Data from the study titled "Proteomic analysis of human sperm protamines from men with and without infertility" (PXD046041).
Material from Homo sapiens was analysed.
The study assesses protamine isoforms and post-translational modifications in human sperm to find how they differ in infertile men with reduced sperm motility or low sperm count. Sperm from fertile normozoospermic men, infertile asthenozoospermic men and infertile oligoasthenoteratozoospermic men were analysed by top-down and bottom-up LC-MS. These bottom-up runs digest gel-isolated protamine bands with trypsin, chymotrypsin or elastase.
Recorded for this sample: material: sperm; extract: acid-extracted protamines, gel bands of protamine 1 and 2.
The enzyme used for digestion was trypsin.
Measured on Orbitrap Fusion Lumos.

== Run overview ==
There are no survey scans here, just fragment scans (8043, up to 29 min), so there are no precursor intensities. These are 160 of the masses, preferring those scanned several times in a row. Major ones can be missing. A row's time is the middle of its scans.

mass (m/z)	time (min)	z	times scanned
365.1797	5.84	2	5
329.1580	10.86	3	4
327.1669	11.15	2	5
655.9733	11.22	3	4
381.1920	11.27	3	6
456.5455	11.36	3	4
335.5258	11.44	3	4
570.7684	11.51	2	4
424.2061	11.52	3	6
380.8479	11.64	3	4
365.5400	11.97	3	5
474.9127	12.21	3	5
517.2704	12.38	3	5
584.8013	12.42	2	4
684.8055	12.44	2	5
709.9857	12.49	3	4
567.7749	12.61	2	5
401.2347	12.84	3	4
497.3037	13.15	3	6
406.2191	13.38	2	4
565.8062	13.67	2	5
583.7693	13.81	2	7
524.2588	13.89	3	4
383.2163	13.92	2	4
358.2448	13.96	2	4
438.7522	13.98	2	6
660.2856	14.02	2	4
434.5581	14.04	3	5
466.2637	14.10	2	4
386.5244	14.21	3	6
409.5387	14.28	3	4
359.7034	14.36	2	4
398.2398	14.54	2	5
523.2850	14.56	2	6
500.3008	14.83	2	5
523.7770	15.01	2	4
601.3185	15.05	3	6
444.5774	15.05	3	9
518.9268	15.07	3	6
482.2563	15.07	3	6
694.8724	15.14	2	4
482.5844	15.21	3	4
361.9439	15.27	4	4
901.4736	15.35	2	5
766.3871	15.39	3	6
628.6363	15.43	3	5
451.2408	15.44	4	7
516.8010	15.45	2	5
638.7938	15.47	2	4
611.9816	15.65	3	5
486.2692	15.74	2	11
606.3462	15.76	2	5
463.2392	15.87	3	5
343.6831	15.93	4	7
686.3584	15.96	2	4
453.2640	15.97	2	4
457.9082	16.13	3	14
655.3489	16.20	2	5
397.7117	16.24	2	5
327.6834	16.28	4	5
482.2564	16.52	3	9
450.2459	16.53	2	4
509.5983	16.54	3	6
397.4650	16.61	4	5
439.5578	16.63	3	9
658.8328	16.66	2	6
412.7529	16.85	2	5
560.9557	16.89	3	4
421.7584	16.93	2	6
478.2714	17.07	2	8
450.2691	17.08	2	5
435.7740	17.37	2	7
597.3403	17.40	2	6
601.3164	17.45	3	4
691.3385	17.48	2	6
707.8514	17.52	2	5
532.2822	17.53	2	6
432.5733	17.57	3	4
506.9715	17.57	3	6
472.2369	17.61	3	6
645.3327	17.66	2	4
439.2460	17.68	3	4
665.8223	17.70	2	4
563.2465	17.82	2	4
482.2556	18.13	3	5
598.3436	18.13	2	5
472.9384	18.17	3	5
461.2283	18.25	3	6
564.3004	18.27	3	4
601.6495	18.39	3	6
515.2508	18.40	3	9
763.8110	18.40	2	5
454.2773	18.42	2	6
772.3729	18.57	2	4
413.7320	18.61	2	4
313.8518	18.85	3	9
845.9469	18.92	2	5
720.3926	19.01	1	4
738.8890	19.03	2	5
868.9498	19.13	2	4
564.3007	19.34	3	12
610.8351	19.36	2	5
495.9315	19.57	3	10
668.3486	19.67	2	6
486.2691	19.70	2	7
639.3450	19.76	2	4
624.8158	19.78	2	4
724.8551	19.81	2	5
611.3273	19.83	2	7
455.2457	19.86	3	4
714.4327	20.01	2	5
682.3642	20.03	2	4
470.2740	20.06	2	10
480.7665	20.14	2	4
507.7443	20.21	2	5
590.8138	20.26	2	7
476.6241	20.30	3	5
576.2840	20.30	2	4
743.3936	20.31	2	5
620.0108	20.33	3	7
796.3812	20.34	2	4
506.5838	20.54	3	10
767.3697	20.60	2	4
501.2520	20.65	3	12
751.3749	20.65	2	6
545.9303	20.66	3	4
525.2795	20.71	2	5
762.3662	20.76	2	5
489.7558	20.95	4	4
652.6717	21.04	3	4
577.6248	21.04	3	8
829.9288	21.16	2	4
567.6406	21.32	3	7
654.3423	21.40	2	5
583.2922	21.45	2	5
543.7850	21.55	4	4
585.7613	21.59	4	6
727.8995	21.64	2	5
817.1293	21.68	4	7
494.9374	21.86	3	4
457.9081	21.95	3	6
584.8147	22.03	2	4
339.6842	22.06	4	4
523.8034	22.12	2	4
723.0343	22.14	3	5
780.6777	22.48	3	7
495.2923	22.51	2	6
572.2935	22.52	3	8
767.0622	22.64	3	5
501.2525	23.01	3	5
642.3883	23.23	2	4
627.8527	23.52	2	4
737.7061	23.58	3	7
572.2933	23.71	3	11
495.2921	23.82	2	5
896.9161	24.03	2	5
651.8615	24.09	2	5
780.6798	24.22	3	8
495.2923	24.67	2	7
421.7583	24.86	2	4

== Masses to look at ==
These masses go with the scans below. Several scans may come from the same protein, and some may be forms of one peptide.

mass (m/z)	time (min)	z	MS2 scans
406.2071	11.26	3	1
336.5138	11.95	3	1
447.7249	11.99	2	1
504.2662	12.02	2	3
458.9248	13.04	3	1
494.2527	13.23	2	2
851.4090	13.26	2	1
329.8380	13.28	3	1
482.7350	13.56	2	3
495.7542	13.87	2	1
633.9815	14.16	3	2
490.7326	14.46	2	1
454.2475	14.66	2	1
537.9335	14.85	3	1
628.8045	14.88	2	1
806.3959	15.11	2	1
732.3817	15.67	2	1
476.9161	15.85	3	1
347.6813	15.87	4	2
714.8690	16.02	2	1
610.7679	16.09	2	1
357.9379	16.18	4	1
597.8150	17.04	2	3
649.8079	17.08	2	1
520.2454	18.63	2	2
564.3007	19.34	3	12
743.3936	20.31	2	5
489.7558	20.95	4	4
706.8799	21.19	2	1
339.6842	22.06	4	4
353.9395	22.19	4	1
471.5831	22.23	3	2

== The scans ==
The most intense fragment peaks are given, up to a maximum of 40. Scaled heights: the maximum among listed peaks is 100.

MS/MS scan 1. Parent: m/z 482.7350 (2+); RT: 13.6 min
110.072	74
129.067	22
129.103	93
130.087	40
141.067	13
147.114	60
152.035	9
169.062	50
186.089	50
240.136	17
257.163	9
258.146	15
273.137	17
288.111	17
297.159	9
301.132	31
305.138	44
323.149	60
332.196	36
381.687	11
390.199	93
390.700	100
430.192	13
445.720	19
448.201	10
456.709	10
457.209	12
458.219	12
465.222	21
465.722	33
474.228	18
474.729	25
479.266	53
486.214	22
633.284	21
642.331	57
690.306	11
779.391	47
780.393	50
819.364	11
Leading candidate: GQHYFGQK [99%]
From: Semenogelin-2 (SEMG2, Q02383)
Fragment assignments: {"imm(H)": 110.07, "y1-H2O": 129.10, "y1-NH3": 130.09, "y1": 147.11, "b2-NH3": 169.06, "b2": 186.09, "y4 2+": 240.14, "y2-H2O": 257.16, "y2-NH3": 258.15, "int HY-CO": 273.14, "int HY": 301.13, "b3-H2O": 305.14, "b3": 323.15, "y3": 332.20, "y6-NH3 2+": 381.69, "y6 2+": 390.20, "y7-NH3 2+": 445.72, "int HYF": 448.20, "a4": 458.22, "precursor-NH3 2+": 474.23, "y4": 479.27, "b4": 486.21, "b5": 633.28, "y5": 642.33, "b6": 690.31, "y6": 779.39}

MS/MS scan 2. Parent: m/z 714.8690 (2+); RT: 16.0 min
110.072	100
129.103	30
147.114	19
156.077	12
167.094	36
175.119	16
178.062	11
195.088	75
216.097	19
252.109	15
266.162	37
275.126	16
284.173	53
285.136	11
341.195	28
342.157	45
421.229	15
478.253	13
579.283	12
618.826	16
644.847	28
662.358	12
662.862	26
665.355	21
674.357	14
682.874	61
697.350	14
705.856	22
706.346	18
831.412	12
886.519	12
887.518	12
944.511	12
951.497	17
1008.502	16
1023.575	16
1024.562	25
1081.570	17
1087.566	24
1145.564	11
Leading candidate: GHFHM(+15.99)IVIH(+57.02)HK [50%]; GHFH(+57.02)M(+15.99)IVIHHK [20%]
From: Semenogelin-2 (SEMG2, Q02383), if the peptide is right
Fragment assignments for the first candidate: {"imm(H)": 110.07, "y1-H2O": 129.10, "y1": 147.11, "a2": 167.09, "b2": 195.09, "y2-H2O": 266.16, "y2": 284.17, "int HF": 285.14, "b3": 342.16, "y3": 478.25, "precursor-CH4SO 2+": 682.87, "b8": 951.50, "b9-CH4SO": 1081.57, "b9": 1145.56}

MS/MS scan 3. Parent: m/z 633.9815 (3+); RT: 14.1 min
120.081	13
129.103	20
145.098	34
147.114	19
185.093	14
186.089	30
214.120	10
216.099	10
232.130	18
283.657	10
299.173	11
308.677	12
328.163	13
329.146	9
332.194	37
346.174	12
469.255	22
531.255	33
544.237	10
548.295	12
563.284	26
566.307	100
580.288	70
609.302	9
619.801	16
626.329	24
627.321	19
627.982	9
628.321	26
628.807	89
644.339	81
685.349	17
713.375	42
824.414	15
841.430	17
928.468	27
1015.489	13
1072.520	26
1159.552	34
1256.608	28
Leading candidate: unidentified

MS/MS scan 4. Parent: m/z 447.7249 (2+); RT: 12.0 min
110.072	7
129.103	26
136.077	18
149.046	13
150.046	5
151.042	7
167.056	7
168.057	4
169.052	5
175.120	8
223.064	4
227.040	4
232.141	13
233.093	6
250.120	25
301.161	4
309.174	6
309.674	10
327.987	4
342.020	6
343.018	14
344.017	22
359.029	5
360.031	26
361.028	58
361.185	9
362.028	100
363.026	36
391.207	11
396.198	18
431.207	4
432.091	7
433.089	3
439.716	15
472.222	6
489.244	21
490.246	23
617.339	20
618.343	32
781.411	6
Leading candidate: NYKQEGR [99%]
From: Semenogelin-2 (SEMG2, Q02383)
Fragment assignments: {"imm(Y)": 136.08, "y1": 175.12, "y2": 232.14, "a2": 250.12, "y5 2+": 309.17, "y3": 361.19, "y4-NH3": 472.22, "y4": 489.24, "y5": 617.34}

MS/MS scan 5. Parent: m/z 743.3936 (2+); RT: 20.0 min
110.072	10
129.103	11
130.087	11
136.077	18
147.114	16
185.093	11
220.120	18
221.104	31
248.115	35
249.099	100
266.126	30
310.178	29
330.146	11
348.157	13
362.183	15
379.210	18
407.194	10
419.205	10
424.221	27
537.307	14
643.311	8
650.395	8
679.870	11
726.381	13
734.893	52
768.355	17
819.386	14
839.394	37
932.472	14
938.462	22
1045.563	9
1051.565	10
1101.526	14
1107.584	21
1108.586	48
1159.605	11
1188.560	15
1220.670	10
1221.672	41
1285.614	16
Leading candidate: QHLGGSQQLLNYK [99%]
From: Semenogelin-2 (SEMG2, Q02383)
Fragment assignments: {"imm(H)": 110.07, "y1-H2O": 129.10, "y1-NH3": 130.09, "imm(Y)": 136.08, "y1": 147.11, "b2-H2O": 248.12, "b2-NH3": 249.10, "b2": 266.13, "y2": 310.18, "b3-NH3": 362.18, "b3": 379.21, "y3-NH3": 407.19, "b4-NH3": 419.21, "y3": 424.22, "y4": 537.31, "y5": 650.40, "b8-NH3": 819.39, "b9-NH3": 932.47, "y10": 1107.58, "y11": 1220.67}

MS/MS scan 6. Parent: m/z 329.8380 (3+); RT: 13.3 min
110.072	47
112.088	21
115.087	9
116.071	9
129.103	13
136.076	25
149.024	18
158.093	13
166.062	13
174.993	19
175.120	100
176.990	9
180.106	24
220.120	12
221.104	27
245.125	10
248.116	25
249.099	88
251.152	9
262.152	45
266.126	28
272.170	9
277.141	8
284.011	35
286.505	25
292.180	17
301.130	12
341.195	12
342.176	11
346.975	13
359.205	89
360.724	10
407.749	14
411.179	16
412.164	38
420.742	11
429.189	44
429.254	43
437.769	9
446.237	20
Leading candidate: QHYLSPSR [99%]
From: Epididymal secretory protein E3-beta (EDDM3B, P56851)
Fragment assignments: {"imm(H)": 110.07, "imm(R-NH3)": 112.09, "imm(Y)": 136.08, "y1-NH3": 158.09, "y1": 175.12, "y3 2+": 180.11, "y2-NH3": 245.13, "b2-H2O": 248.12, "b2-NH3": 249.10, "y2": 262.15, "b2": 266.13, "int HY": 301.13, "y3-H2O": 341.20, "y3-NH3": 342.18, "y3": 359.21, "b3-H2O": 411.18, "b3-NH3": 412.16, "b3": 429.19, "y4": 446.24}

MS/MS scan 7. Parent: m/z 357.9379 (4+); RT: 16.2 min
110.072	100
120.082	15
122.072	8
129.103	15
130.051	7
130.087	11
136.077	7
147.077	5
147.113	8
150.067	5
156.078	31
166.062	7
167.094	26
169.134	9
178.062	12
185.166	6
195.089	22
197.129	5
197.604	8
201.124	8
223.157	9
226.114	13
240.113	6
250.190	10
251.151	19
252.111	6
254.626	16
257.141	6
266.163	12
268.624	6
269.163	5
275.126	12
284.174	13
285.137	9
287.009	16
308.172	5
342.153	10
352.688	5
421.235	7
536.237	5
Leading candidate: unassigned

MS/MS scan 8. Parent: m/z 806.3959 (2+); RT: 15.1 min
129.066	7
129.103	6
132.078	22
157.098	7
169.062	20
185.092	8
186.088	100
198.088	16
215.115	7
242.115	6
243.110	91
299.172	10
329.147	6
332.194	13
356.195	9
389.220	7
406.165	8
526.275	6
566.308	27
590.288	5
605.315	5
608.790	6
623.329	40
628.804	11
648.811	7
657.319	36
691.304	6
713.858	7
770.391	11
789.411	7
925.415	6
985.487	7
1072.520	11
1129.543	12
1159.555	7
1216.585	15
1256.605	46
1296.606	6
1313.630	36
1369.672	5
Leading candidate: GQLPSGSSQFPH(+57.02)GQK [70%]
From: Semenogelin-2 (SEMG2, Q02383), if the peptide is right
Fragment assignments: {"y1-H2O": 129.10, "int PS-CO": 157.10, "b2-NH3": 169.06, "int PS": 185.09, "b2": 186.09, "int PSG": 242.12, "b3": 299.17, "int PSGS": 329.15, "y3": 332.19, "y4": 526.28, "y11 2+": 608.79, "y5": 623.33, "y12-NH3 2+": 648.81, "y12 2+": 657.32, "y13 2+": 713.86, "y6": 770.39, "y8": 985.49, "y9": 1072.52, "y10": 1129.54, "y11": 1216.59, "y12-NH3": 1296.61, "y12": 1313.63}

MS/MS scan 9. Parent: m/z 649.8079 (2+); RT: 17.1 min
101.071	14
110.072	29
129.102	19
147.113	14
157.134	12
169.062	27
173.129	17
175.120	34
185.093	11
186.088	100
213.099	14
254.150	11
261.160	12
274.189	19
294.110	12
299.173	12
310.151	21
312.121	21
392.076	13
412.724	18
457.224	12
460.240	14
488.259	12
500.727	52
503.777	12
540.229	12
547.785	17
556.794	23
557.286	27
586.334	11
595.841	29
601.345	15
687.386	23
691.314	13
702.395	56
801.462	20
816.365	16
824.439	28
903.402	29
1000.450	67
Leading candidate: GQLPSGSSQFPHG [99%]
From: Semenogelin-2 (SEMG2, Q02383)
Fragment assignments: {"imm(Q)": 101.07, "imm(H)": 110.07, "b2-NH3": 169.06, "int PS": 185.09, "b2": 186.09, "y2": 213.10, "b3": 299.17, "y3": 310.15, "y4": 457.22, "y10 2+": 500.73, "y8": 816.37, "y9": 903.40, "y10": 1000.45}

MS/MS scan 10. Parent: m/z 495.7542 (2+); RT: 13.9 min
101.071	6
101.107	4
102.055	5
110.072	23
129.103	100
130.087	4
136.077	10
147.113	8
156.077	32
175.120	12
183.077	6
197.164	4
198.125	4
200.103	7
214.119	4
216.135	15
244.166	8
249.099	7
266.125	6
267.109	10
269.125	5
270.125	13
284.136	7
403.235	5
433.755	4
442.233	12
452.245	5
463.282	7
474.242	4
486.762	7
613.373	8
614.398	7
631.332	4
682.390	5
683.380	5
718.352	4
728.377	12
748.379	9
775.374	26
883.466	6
Leading candidate: SKGSFSIQH [99%]
From: Semenogelin-2 (SEMG2, Q02383)
Fragment assignments: {"imm(Q)": 101.07, "imm(K)": 101.11, "imm(H)": 110.07, "y1": 156.08, "b2-H2O": 198.13, "b2": 216.14, "y2-H2O": 266.13, "y2-NH3": 267.11, "y2": 284.14, "y8 2+": 452.25, "y6": 718.35, "y7": 775.37}

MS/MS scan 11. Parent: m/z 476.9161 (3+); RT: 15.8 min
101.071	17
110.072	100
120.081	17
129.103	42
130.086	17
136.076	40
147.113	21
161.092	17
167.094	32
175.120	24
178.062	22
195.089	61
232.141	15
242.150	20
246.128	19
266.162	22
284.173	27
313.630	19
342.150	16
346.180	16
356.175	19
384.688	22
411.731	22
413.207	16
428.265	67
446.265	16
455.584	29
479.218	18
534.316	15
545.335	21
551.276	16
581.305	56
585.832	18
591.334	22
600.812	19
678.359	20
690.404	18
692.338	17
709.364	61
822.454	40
Leading candidate: GHFHM(+15.99)IVIH(+57.02)HK [70%]
From: Semenogelin-2 (SEMG2, Q02383), if the peptide is right
Fragment assignments: {"imm(H)": 110.07, "imm(F)": 120.08, "y1-H2O": 129.10, "y1-NH3": 130.09, "y1": 147.11, "a2": 167.09, "b2": 195.09, "y2-H2O": 266.16, "y2": 284.17, "b5 2+": 313.63, "b3": 342.15, "precursor-CH4SO 3+": 455.58, "b4": 479.22, "y4": 591.33, "y5": 690.40}

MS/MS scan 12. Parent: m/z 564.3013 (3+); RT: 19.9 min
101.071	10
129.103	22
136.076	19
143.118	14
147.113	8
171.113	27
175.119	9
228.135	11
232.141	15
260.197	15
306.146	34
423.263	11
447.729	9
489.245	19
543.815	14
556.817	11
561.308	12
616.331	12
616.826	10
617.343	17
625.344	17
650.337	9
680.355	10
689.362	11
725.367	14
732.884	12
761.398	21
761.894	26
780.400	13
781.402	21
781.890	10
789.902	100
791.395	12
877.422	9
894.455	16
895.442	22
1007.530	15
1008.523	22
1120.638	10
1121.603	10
Against scan 4, the neutral mass is about 796.45 Da heavier. Shared peaks include that scan's y1, y2, y4 and y5.
Leading candidate: LGGSQQLLNYKQEGR [99%]
From: Semenogelin-2 (SEMG2, Q02383)
Fragment assignments: {"imm(Q)": 101.07, "imm(Y)": 136.08, "a2": 143.12, "b2": 171.11, "y1": 175.12, "b3": 228.14, "y2": 232.14, "y7 2+": 447.73, "y4": 489.25, "y10-NH3 2+": 616.33, "y5": 617.34, "y11-NH3 2+": 680.36, "y6": 780.40, "y7-NH3": 877.42, "y7": 894.46, "y8": 1007.53}

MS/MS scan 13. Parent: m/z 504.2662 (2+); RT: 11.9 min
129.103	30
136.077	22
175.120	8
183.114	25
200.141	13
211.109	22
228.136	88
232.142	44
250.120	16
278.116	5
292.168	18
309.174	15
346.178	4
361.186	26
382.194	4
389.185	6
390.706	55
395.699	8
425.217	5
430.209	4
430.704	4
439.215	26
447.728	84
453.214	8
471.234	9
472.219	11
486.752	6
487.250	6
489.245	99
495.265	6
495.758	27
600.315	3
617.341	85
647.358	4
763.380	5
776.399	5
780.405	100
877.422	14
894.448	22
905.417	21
Compared with scan 4, this peptide measures about 113.08 Da heavier. The peaks in common include that scan's y1, y2, y3, y4, y5 and y5 2+.
Leading candidate: LNYKQEGR [99%]
From: Semenogelin-2 (SEMG2, Q02383)
Fragment assignments: {"imm(Y)": 136.08, "y1": 175.12, "a2": 200.14, "b2-NH3": 211.11, "b2": 228.14, "y2": 232.14, "int NY-CO": 250.12, "int NY": 278.12, "int YK": 292.17, "y5 2+": 309.17, "y3": 361.19, "y6-NH3 2+": 382.19, "y6 2+": 390.71, "y7-NH3 2+": 439.22, "y7 2+": 447.73, "y4-H2O": 471.23, "y4-NH3": 472.22, "y4": 489.25, "precursor-H2O 2+": 495.27, "precursor-NH3 2+": 495.76, "y5-NH3": 600.32, "y5": 617.34, "b5": 647.36, "y6-NH3": 763.38, "b6": 776.40, "y6": 780.41, "y7-NH3": 877.42, "y7": 894.45}

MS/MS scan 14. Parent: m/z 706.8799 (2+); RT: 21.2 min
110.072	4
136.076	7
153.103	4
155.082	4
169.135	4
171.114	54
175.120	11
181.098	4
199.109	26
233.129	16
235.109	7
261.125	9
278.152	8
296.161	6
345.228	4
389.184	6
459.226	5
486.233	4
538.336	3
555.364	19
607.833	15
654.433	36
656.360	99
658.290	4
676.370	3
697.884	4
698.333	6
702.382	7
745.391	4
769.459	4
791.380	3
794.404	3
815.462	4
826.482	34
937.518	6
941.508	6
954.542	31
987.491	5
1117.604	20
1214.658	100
Leading candidate: TPPYQGDVPLGIR [99%]
From: Isoform 2 of Sperm-associated antigen 11A (SPAG11A, Q6PDA7-2)
Fragment assignments: {"imm(Y)": 136.08, "a2": 171.11, "y1": 175.12, "b2-H2O": 181.10, "b2": 199.11, "int PY-CO": 233.13, "int PY": 261.13, "b3-H2O": 278.15, "b3": 296.16, "y3": 345.23, "int PYQ": 389.18, "b4": 459.23, "y5-NH3": 538.34, "y5": 555.36, "y11 2+": 607.83, "y6": 654.43, "y12 2+": 656.36, "int PPYQGD": 658.29, "precursor-H2O 2+": 697.88, "y7": 769.46, "y8": 826.48, "y9-NH3": 937.52, "y9": 954.54, "y10": 1117.60, "y11": 1214.66}

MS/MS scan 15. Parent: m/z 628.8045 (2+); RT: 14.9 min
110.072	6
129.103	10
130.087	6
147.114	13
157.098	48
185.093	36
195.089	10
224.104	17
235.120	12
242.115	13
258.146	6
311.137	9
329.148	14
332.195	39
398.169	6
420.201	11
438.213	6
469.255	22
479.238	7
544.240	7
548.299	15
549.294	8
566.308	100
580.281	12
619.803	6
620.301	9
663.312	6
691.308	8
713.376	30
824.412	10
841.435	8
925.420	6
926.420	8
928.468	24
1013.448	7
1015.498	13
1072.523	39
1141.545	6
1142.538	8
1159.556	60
Leading candidate: PSGSSQFPHGQK [99%]
From: Semenogelin-2 (SEMG2, Q02383)
Fragment assignments: {"imm(H)": 110.07, "y1-H2O": 129.10, "y1-NH3": 130.09, "y1": 147.11, "a2": 157.10, "b2": 185.09, "int HG": 195.09, "b3-H2O": 224.10, "int PH": 235.12, "b3": 242.12, "y2-NH3": 258.15, "b4-H2O": 311.14, "b4": 329.15, "y3": 332.20, "b5-H2O": 398.17, "int PHGQ": 420.20, "y4": 469.26, "b6": 544.24, "y5": 566.31, "y11 2+": 580.28, "precursor-H2O 2+": 619.80, "precursor-NH3 2+": 620.30, "a7": 663.31, "b7": 691.31, "y6": 713.38, "y7-NH3": 824.41, "y7": 841.44, "b9": 925.42, "y8": 928.47, "y9": 1015.50, "y10": 1072.52, "y11-H2O": 1141.55, "y11-NH3": 1142.54, "y11": 1159.56}

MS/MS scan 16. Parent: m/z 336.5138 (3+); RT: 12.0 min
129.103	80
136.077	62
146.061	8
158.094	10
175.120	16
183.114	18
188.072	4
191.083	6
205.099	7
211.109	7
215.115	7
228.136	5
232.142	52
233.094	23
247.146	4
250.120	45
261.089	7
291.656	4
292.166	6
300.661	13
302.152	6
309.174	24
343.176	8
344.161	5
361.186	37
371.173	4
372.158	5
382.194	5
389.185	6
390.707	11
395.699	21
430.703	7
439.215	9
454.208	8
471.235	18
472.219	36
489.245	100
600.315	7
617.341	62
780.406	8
Same neutral mass as scan 13, at another charge and at about the same time. Recurring here: scan 13's y1, y2, y3, y4, y5, y5 2+, y6 and y6 2+.
Leading candidate: LNYKQEGR [99%]
From: Semenogelin-2 (SEMG2, Q02383)
Fragment assignments: {"imm(Y)": 136.08, "y1-NH3": 158.09, "y1": 175.12, "b2-NH3": 211.11, "y2-NH3": 215.12, "b2": 228.14, "y2": 232.14, "int YK": 292.17, "y5-NH3 2+": 300.66, "y5 2+": 309.17, "y3-H2O": 343.18, "y3-NH3": 344.16, "y3": 361.19, "y6-NH3 2+": 382.19, "y6 2+": 390.71, "y7-NH3 2+": 439.22, "y4-H2O": 471.24, "y4-NH3": 472.22, "y4": 489.25, "y5-NH3": 600.32, "y5": 617.34, "y6": 780.41}

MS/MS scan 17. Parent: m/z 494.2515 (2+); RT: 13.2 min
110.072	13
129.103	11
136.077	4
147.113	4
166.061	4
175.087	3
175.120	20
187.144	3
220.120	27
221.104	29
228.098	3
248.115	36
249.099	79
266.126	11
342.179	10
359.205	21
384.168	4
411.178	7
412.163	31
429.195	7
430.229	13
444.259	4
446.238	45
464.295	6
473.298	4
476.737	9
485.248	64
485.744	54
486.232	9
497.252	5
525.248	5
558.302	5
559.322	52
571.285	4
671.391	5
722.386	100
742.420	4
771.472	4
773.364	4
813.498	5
The same neutral mass as scan 6, in a different charge state and at about the same time. Shared peaks include scan 6's b2, y1, y3 and y4.
Leading candidate: QHYLSPSR [99%]
From: Epididymal secretory protein E3-beta (EDDM3B, P56851)
Fragment assignments: {"imm(H)": 110.07, "imm(Y)": 136.08, "y1": 175.12, "b2-H2O": 248.12, "b2-NH3": 249.10, "b2": 266.13, "y3-NH3": 342.18, "y3": 359.21, "b3-H2O": 411.18, "b3-NH3": 412.16, "y7 2+": 430.23, "y4": 446.24, "precursor-H2O 2+": 485.25, "precursor-NH3 2+": 485.74, "b4-NH3": 525.25, "y5": 559.32, "y6": 722.39}

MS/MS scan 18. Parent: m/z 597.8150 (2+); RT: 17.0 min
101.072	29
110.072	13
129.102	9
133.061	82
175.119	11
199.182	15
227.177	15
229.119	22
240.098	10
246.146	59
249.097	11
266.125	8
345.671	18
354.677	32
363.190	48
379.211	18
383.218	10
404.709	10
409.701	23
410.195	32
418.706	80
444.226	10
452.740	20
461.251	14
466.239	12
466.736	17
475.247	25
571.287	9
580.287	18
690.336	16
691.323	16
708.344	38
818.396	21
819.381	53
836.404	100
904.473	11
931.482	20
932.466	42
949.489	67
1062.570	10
Compared with scan 5, this peptide measures about 291.16 Da lighter. Recurring here: scan 5's b2 and b3. Shifted by that mass: that scan's y3 to 133.06 (y1 here), y4 to 246.15 (y2 here).
Leading candidate: QHLGGSQQLLN [99%]
From: Semenogelin-2 (SEMG2, Q02383)
Fragment assignments: {"a1": 101.07, "imm(H)": 110.07, "y1": 133.06, "int LL-CO": 199.18, "int LL": 227.18, "y2-NH3": 229.12, "y2": 246.15, "b2-NH3": 249.10, "b2": 266.13, "b7-H2O 2+": 345.67, "b7 2+": 354.68, "b3": 379.21, "b8-H2O 2+": 409.70, "b8-NH3 2+": 410.20, "b8 2+": 418.71, "b9-H2O 2+": 466.24, "b9-NH3 2+": 466.74, "b9 2+": 475.25, "b6": 580.29, "b7-H2O": 690.34, "b7-NH3": 691.32, "b7": 708.34, "b8-H2O": 818.40, "b8-NH3": 819.38, "b8": 836.40, "b9-H2O": 931.48, "b9-NH3": 932.47, "b9": 949.49, "b10": 1062.57}

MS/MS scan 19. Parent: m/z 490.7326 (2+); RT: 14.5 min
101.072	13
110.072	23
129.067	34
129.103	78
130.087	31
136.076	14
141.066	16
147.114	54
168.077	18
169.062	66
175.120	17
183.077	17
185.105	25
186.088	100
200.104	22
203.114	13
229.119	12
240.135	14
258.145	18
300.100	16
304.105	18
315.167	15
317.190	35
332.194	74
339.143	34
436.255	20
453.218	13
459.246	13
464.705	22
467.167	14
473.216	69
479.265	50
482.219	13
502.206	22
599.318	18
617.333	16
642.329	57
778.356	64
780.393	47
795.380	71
Against scan 1, this peptide measures about 16.00 Da heavier. The peaks in common include scan 1's b2, y1, y3, y4, y4 2+ and y5. Shifted by that mass: that scan's b3 to 339.14, b4 to 502.21, y6 to 795.38.
Leading candidate: GQH(+15.99)YFGQK [90%]
From: Semenogelin-2 (SEMG2, Q02383)
Fragment assignments: {"imm(Q)": 101.07, "imm(H)": 110.07, "y1-H2O": 129.10, "y1-NH3": 130.09, "imm(Y)": 136.08, "y1": 147.11, "b2-H2O": 168.08, "b2-NH3": 169.06, "b2": 186.09, "y4 2+": 240.14, "y2-NH3": 258.15, "y3-NH3": 315.17, "y3": 332.19, "b3": 339.14, "y4": 479.27, "precursor-NH3 2+": 482.22, "b4": 502.21, "y5": 642.33, "y6-NH3": 778.36, "y6": 795.38}

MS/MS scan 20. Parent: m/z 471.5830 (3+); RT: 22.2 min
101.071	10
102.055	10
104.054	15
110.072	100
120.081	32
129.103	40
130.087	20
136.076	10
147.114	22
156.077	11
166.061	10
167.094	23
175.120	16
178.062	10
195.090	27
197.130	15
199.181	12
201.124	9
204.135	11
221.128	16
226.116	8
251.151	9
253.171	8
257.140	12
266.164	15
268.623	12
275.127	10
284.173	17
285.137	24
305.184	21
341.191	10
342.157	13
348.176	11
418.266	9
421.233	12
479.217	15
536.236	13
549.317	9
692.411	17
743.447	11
Leading candidate: GHFH(+57.02)MIVIHHK [70%]
From: Semenogelin-2 (SEMG2, Q02383), if the peptide is right
Fragment assignments: {"imm(M)": 104.05, "imm(H)": 110.07, "imm(F)": 120.08, "y1-H2O": 129.10, "y1-NH3": 130.09, "y1": 147.11, "a2": 167.09, "b2": 195.09, "int IH": 251.15, "int HF-CO": 257.14, "y2-H2O": 266.16, "b4 2+": 268.62, "int HH": 275.13, "y2": 284.17, "int HF": 285.14, "b3": 342.16, "y3": 421.23, "int HFH(+57.02)": 479.22, "b4": 536.24}

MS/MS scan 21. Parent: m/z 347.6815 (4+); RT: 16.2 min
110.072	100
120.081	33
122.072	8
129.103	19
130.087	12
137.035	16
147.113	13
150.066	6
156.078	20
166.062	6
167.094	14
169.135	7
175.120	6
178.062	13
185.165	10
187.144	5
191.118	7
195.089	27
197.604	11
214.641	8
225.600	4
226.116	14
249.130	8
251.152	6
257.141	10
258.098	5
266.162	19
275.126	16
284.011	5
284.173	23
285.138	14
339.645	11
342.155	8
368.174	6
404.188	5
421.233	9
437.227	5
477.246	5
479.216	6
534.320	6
Leading candidate: GHFH(+15.99)M(+15.99)IVIHHK [40%]; GHFHM(+15.99)IVIH(+15.99)HK [20%]
From: Semenogelin-2 (SEMG2, Q02383), if the peptide is right
Fragment assignments for the first candidate: {"imm(H)": 110.07, "imm(F)": 120.08, "y1-H2O": 129.10, "y1-NH3": 130.09, "y1": 147.11, "a2": 167.09, "b2": 195.09, "int IH": 251.15, "int HF-CO": 257.14, "y2-H2O": 266.16, "int HH": 275.13, "y2": 284.17, "int HF": 285.14, "b3": 342.16, "y3": 421.23, "y4": 534.32}

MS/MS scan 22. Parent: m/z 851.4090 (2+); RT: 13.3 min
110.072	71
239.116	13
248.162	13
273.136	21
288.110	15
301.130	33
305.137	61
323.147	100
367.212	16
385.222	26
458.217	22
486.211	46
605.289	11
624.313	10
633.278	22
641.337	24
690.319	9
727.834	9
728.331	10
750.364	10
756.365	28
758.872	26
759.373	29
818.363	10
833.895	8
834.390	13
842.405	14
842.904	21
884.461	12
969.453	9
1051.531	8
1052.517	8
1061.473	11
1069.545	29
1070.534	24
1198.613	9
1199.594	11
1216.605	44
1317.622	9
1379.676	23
Relative to scan 1, the neutral mass is about 737.35 Da heavier. The peaks in common include that scan's b3, b4 and b5. Shifted by that mass, divided by the ion's charge: scan 1's y1 to 884.46 (y7 here), y3 to 1069.55 (y9 here), y4 to 1216.61 (y10 here), y5 to 1379.68 (y11 here), y6 2+ to 758.87 (y12 2+ here).
Leading candidate: GQHYFGQKDQQHTK [99%]
From: Semenogelin-2 (SEMG2, Q02383)
Fragment assignments: {"imm(H)": 110.07, "int HT": 239.12, "y2": 248.16, "int HY-CO": 273.14, "int HY": 301.13, "b3-H2O": 305.14, "b3": 323.15, "y3-H2O": 367.21, "y3": 385.22, "a4": 458.22, "b4": 486.21, "a5": 605.29, "y5-NH3": 624.31, "b5": 633.28, "y5": 641.34, "b12 2+": 727.83, "b12 2+ 13C": 728.33, "y12-NH3 2+": 750.36, "y6": 756.37, "y12 2+": 758.87, "y12 2+ 13C": 759.37, "b7": 818.36, "precursor-H2O 2+": 842.41, "precursor-NH3 2+": 842.90, "y7": 884.46, "y9-H2O": 1051.53, "y9-NH3": 1052.52, "b9": 1061.47, "y9": 1069.55, "y10-H2O": 1198.61, "y10-NH3": 1199.59, "y10": 1216.61, "y11": 1379.68}

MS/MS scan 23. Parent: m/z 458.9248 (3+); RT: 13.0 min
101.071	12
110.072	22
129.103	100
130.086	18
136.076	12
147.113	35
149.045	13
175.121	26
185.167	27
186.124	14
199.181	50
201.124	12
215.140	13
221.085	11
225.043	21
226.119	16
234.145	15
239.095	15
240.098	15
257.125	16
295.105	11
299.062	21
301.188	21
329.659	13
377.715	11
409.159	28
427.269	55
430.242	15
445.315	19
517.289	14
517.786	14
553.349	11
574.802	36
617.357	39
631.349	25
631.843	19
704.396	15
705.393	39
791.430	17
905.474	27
Leading candidate: LLDKNSSGDIGKK [99%]
From: SPARC-related modular calcium-binding protein 2 (SMOC2, Q9H3U7)
Fragment assignments: {"y1-H2O": 129.10, "y1-NH3": 130.09, "y1": 147.11, "a2": 199.18, "y4": 445.32, "y10 2+": 517.29, "y11 2+": 574.80, "y12 2+": 631.35, "y7": 704.40, "y8": 791.43, "y9": 905.47}

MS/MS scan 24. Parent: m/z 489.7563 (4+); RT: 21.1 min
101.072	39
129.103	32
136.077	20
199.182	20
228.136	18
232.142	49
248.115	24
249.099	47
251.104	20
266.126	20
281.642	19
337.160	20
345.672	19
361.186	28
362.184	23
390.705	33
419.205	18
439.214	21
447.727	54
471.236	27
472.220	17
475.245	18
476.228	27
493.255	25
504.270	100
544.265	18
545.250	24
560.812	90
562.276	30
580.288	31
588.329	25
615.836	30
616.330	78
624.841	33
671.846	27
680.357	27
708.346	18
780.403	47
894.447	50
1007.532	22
Relative to scan 12, this peptide measures about 265.11 Da heavier. The peaks in common include scan 12's y2, y6, y7, y7 2+ and y8. Moved by the same mass: scan 12's b3 to 493.26 (b5 here).
Leading candidate: QHLGGSQQLLNYKQEGR [99%]
From: Semenogelin-2 (SEMG2, Q02383)
Fragment assignments: {"a1": 101.07, "imm(Y)": 136.08, "int LN": 228.14, "y2": 232.14, "b2-H2O": 248.12, "b2-NH3": 249.10, "b2": 266.13, "b6-H2O 2+": 281.64, "b7-H2O 2+": 345.67, "y3": 361.19, "b3-NH3": 362.18, "y6 2+": 390.71, "b4-NH3": 419.21, "y7-NH3 2+": 439.21, "y7 2+": 447.73, "y4-H2O": 471.24, "y4-NH3": 472.22, "b9 2+": 475.25, "b5-NH3": 476.23, "b5": 493.26, "y8 2+": 504.27, "y9 2+": 560.81, "b6-H2O": 562.28, "b6": 580.29, "y10-H2O 2+": 615.84, "y10-NH3 2+": 616.33, "y10 2+": 624.84, "y11-NH3 2+": 680.36, "b7": 708.35, "y6": 780.40, "y7": 894.45, "y8": 1007.53}

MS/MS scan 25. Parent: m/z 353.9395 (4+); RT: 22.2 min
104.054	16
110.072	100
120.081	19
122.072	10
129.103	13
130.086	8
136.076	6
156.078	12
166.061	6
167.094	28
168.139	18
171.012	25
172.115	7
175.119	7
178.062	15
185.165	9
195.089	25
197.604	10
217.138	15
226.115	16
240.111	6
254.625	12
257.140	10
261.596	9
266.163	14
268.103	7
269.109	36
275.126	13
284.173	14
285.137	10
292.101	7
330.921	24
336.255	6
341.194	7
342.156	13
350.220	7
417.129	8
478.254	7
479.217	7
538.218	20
Leading candidate: GHFHMIVIH(+57.02)HK [65%]; GHFHMIVIHH(+57.02)K [5%]
From: Semenogelin-2 (SEMG2, Q02383), if the peptide is right
Fragment assignments for the first candidate: {"imm(M)": 104.05, "imm(H)": 110.07, "imm(F)": 120.08, "y1-H2O": 129.10, "y1-NH3": 130.09, "a2": 167.09, "b2": 195.09, "b4 2+": 240.11, "int HF-CO": 257.14, "y2-H2O": 266.16, "int HM": 269.11, "y2": 284.17, "int HF": 285.14, "b3": 342.16, "y3": 478.25, "b4": 479.22}

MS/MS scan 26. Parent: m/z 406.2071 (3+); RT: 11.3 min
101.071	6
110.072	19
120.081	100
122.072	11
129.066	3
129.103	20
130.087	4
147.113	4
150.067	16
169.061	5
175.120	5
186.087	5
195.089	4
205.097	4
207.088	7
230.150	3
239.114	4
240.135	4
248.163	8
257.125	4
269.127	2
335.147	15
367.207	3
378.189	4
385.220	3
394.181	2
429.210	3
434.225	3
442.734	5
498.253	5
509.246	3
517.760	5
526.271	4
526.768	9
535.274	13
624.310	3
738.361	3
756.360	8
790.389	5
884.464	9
Against scan 22, this peptide measures about 485.20 Da lighter. The peaks in common include scan 22's y2, y3, y6 and y7.
Leading candidate: FGQKDQQHTK [99%]
From: Semenogelin-2 (SEMG2, Q02383)
Fragment assignments: {"imm(Q)": 101.07, "imm(H)": 110.07, "imm(F)": 120.08, "y1-H2O": 129.10, "y1-NH3": 130.09, "y1": 147.11, "int GQ": 186.09, "b2": 205.10, "y2-H2O": 230.15, "int HT": 239.11, "y2": 248.16, "int QQ": 257.13, "y3-H2O": 367.21, "y3": 385.22, "int QQH": 394.18, "int GQKD": 429.21, "y7-NH3 2+": 434.23, "y7 2+": 442.73, "y8-NH3 2+": 498.25, "y9-H2O 2+": 526.27, "y9 2+": 535.27, "y5-NH3": 624.31, "y6-H2O": 738.36, "y6": 756.36, "y7": 884.46}

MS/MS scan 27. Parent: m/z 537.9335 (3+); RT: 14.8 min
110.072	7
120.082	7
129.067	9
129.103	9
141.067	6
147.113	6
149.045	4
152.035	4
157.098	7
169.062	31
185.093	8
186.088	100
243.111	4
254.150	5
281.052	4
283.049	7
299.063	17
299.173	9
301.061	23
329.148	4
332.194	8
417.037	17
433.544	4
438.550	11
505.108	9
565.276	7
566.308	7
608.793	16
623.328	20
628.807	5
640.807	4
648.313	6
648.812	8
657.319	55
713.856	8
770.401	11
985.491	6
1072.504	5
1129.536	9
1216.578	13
Against scan 9, the neutral mass is about 313.18 Da heavier. Shared peaks include that scan's b2 and b3. Shifted by that mass, divided by the ion's charge: scan 9's y3 to 623.33 (y5 here), y4 to 770.40 (y6 here), y8 to 1129.54 (y10 here), y9 to 1216.58 (y11 here), y10 2+ to 657.32 (y12 2+ here).
Leading candidate: GQLPSGSSQFPH(+57.02)GQK [70%]
From: Semenogelin-2 (SEMG2, Q02383), if the peptide is right
Fragment assignments: {"imm(H)": 110.07, "imm(F)": 120.08, "y1-H2O": 129.10, "y1": 147.11, "int PS-CO": 157.10, "b2-NH3": 169.06, "int PS": 185.09, "b2": 186.09, "b3": 299.17, "int PSGS": 329.15, "y3": 332.19, "y12 3+": 438.55, "y10 2+": 565.28, "y11 2+": 608.79, "y5": 623.33, "b12 2+": 640.81, "y12-H2O 2+": 648.31, "y12-NH3 2+": 648.81, "y12 2+": 657.32, "y13 2+": 713.86, "y6": 770.40, "y8": 985.49, "y10": 1129.54, "y11": 1216.58}

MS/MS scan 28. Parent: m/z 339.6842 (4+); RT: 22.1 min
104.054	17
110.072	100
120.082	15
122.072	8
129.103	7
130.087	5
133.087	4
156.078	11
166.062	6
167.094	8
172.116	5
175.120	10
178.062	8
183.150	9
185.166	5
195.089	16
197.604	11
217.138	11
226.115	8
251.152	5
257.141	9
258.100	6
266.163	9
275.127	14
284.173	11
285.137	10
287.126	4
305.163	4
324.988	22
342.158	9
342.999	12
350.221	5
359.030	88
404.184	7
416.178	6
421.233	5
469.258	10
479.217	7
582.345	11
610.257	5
Leading candidate: GHFHMIVIHHK [99%]
From: Semenogelin-2 (SEMG2, Q02383)
Fragment assignments: {"imm(M)": 104.05, "imm(H)": 110.07, "imm(F)": 120.08, "y1-H2O": 129.10, "y1-NH3": 130.09, "a2": 167.09, "b2": 195.09, "y2-H2O": 266.16, "y2": 284.17, "b3": 342.16, "int VIH": 350.22, "int FHM": 416.18, "y3": 421.23, "b4": 479.22, "b5": 610.26}

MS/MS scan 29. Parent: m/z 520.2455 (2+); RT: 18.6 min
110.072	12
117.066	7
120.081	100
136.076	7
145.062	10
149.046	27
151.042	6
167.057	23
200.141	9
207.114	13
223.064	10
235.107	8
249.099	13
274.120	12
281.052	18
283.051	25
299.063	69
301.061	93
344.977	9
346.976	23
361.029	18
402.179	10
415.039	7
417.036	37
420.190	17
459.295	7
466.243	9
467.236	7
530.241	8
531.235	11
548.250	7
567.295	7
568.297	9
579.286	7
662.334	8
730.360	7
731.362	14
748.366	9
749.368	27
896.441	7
Leading candidate: GSFSIQHTY [80%]
From: Semenogelin-2 (SEMG2, Q02383), if the peptide is right
Fragment assignments: {"imm(H)": 110.07, "a2": 117.07, "imm(F)": 120.08, "imm(Y)": 136.08, "b2": 145.06, "b3-H2O": 274.12, "y3-H2O": 402.18, "y3": 420.19, "int SIQH": 466.24, "y4-H2O": 530.24, "y4": 548.25, "y6-H2O": 730.36, "y6": 748.37}

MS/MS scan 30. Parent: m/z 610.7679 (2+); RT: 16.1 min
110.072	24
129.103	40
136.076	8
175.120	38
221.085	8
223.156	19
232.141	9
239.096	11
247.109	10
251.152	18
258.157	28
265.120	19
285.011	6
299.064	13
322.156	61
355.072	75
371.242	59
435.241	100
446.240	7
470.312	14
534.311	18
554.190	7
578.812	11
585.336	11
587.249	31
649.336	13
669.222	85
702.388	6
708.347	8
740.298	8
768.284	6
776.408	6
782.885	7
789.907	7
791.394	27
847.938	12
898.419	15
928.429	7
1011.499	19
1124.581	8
Leading candidate: EYKC(+47.98)DVLM(+15.99)R [80%]
From: Epididymal secretory protein E3-beta (EDDM3B, P56851) (or a close relative), if the peptide is right
Fragment assignments: {"imm(Y)": 136.08, "y1": 175.12, "y2-CH4SO": 258.16, "a2": 265.12, "y2": 322.16, "y3-CH4SO": 371.24, "y3": 435.24, "y4-CH4SO": 470.31, "y4": 534.31, "b4-H2O": 554.19, "y5-CH4SO": 585.34, "y5": 649.34, "b5-H2O": 669.22, "b6-H2O": 768.28, "y7": 928.43}

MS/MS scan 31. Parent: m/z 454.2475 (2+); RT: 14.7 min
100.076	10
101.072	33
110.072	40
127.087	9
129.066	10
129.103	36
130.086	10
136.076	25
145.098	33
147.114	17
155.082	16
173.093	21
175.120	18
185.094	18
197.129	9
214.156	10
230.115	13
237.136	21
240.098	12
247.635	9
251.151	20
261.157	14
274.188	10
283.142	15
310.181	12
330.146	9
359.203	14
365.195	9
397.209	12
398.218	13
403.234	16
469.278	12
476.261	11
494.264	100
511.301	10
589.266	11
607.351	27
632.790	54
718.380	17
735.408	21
Leading candidate: ATQIPSYK [99%]
From: Prostatic acid phosphatase (ACP3, P15309)
Fragment assignments: {"imm(Q)": 101.07, "y1-H2O": 129.10, "y1-NH3": 130.09, "imm(Y)": 136.08, "a2": 145.10, "y1": 147.11, "b2-H2O": 155.08, "b2": 173.09, "int PS": 185.09, "int TQ": 230.12, "y4 2+": 247.64, "b3-H2O": 283.14, "y2": 310.18, "y6-H2O 2+": 359.20, "y3": 397.21, "y4": 494.26, "y5": 607.35, "y6-NH3": 718.38, "y6": 735.41}

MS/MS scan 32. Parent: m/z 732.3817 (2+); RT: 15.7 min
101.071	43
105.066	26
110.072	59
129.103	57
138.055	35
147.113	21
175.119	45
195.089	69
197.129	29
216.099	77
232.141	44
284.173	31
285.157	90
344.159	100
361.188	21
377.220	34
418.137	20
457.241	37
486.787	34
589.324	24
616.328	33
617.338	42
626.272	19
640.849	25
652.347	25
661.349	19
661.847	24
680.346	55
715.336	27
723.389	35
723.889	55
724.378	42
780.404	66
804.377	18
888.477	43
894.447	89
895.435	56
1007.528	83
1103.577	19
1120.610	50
Relative to scan 12, the neutral mass is about 227.13 Da lighter. The peaks in common include that scan's y1, y2, y5, y6, y7 and y8.
Leading candidate: SQQLLNYKQEGR [99%]
From: Semenogelin-2 (SEMG2, Q02383)
Fragment assignments: {"imm(Q)": 101.07, "y1": 175.12, "b2": 216.10, "y2": 232.14, "b3": 344.16, "y3": 361.19, "b4": 457.24, "y10-NH3 2+": 616.33, "y5": 617.34, "y11-NH3 2+": 680.35, "precursor-H2O 2+": 723.39, "precursor-H2O 2+ 13C": 723.89, "y6": 780.40, "y7": 894.45, "y8": 1007.53, "b9": 1103.58, "y9": 1120.61}

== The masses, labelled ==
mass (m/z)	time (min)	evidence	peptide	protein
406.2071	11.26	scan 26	FGQKDQQHTK	SEMG2
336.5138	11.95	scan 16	LNYKQEGR	SEMG2
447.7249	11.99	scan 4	NYKQEGR	SEMG2
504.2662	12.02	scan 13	LNYKQEGR	SEMG2
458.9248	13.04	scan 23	LLDKNSSGDIGKK	SMOC2
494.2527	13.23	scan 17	QHYLSPSR	EDDM3B
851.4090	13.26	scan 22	GQHYFGQKDQQHTK	SEMG2
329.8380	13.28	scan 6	QHYLSPSR	EDDM3B
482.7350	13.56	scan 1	GQHYFGQK	SEMG2
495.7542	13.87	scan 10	SKGSFSIQH	SEMG2
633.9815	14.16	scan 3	unknown	-
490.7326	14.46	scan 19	GQH(+15.99)YFGQK	SEMG2
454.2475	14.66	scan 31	ATQIPSYK	ACP3
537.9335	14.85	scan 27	GQLPSGSSQFPH(+57.02)GQK (uncertain)	SEMG2, if the peptide is right
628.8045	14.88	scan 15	PSGSSQFPHGQK	SEMG2
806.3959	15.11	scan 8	GQLPSGSSQFPH(+57.02)GQK (uncertain)	SEMG2, if the peptide is right
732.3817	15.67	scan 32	SQQLLNYKQEGR	SEMG2
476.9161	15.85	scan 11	GHFHM(+15.99)IVIH(+57.02)HK (uncertain)	SEMG2, if the peptide is right
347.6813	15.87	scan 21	GHFH(+15.99)M(+15.99)IVIHHK (only a guess)	SEMG2, if the peptide is right
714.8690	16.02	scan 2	GHFHM(+15.99)IVIH(+57.02)HK (uncertain)	SEMG2, if the peptide is right
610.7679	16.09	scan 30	EYKC(+47.98)DVLM(+15.99)R (uncertain)	EDDM3B (or a close relative), if the peptide is right
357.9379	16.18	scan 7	unknown	-
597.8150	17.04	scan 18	QHLGGSQQLLN	SEMG2
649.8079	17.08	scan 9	GQLPSGSSQFPHG	SEMG2
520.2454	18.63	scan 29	GSFSIQHTY (uncertain)	SEMG2, if the peptide is right
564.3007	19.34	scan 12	LGGSQQLLNYKQEGR	SEMG2
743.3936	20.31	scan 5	QHLGGSQQLLNYK	SEMG2
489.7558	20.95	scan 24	QHLGGSQQLLNYKQEGR	SEMG2
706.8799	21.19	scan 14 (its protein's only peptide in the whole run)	TPPYQGDVPLGIR	SPAG11A (rests on one peptide)
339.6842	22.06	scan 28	GHFHMIVIHHK	SEMG2
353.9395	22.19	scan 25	GHFHMIVIH(+57.02)HK (uncertain)	SEMG2, if the peptide is right
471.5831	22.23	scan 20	GHFH(+57.02)MIVIHHK (uncertain)	SEMG2, if the peptide is right

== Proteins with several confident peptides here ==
- Scans 1, 4, 5, 9, 10, 12, 13, 15, 16, 18, 19, 22, 24, 26, 28 and 32: 14 peptides of Semenogelin-2 (SEMG2, Q02383). These scans cover residues 30-67, 98-114 and 121-131 of its 582 residues. Scans 2, 8, 11, 20, 21, 25, 27 and 29 may belong here too.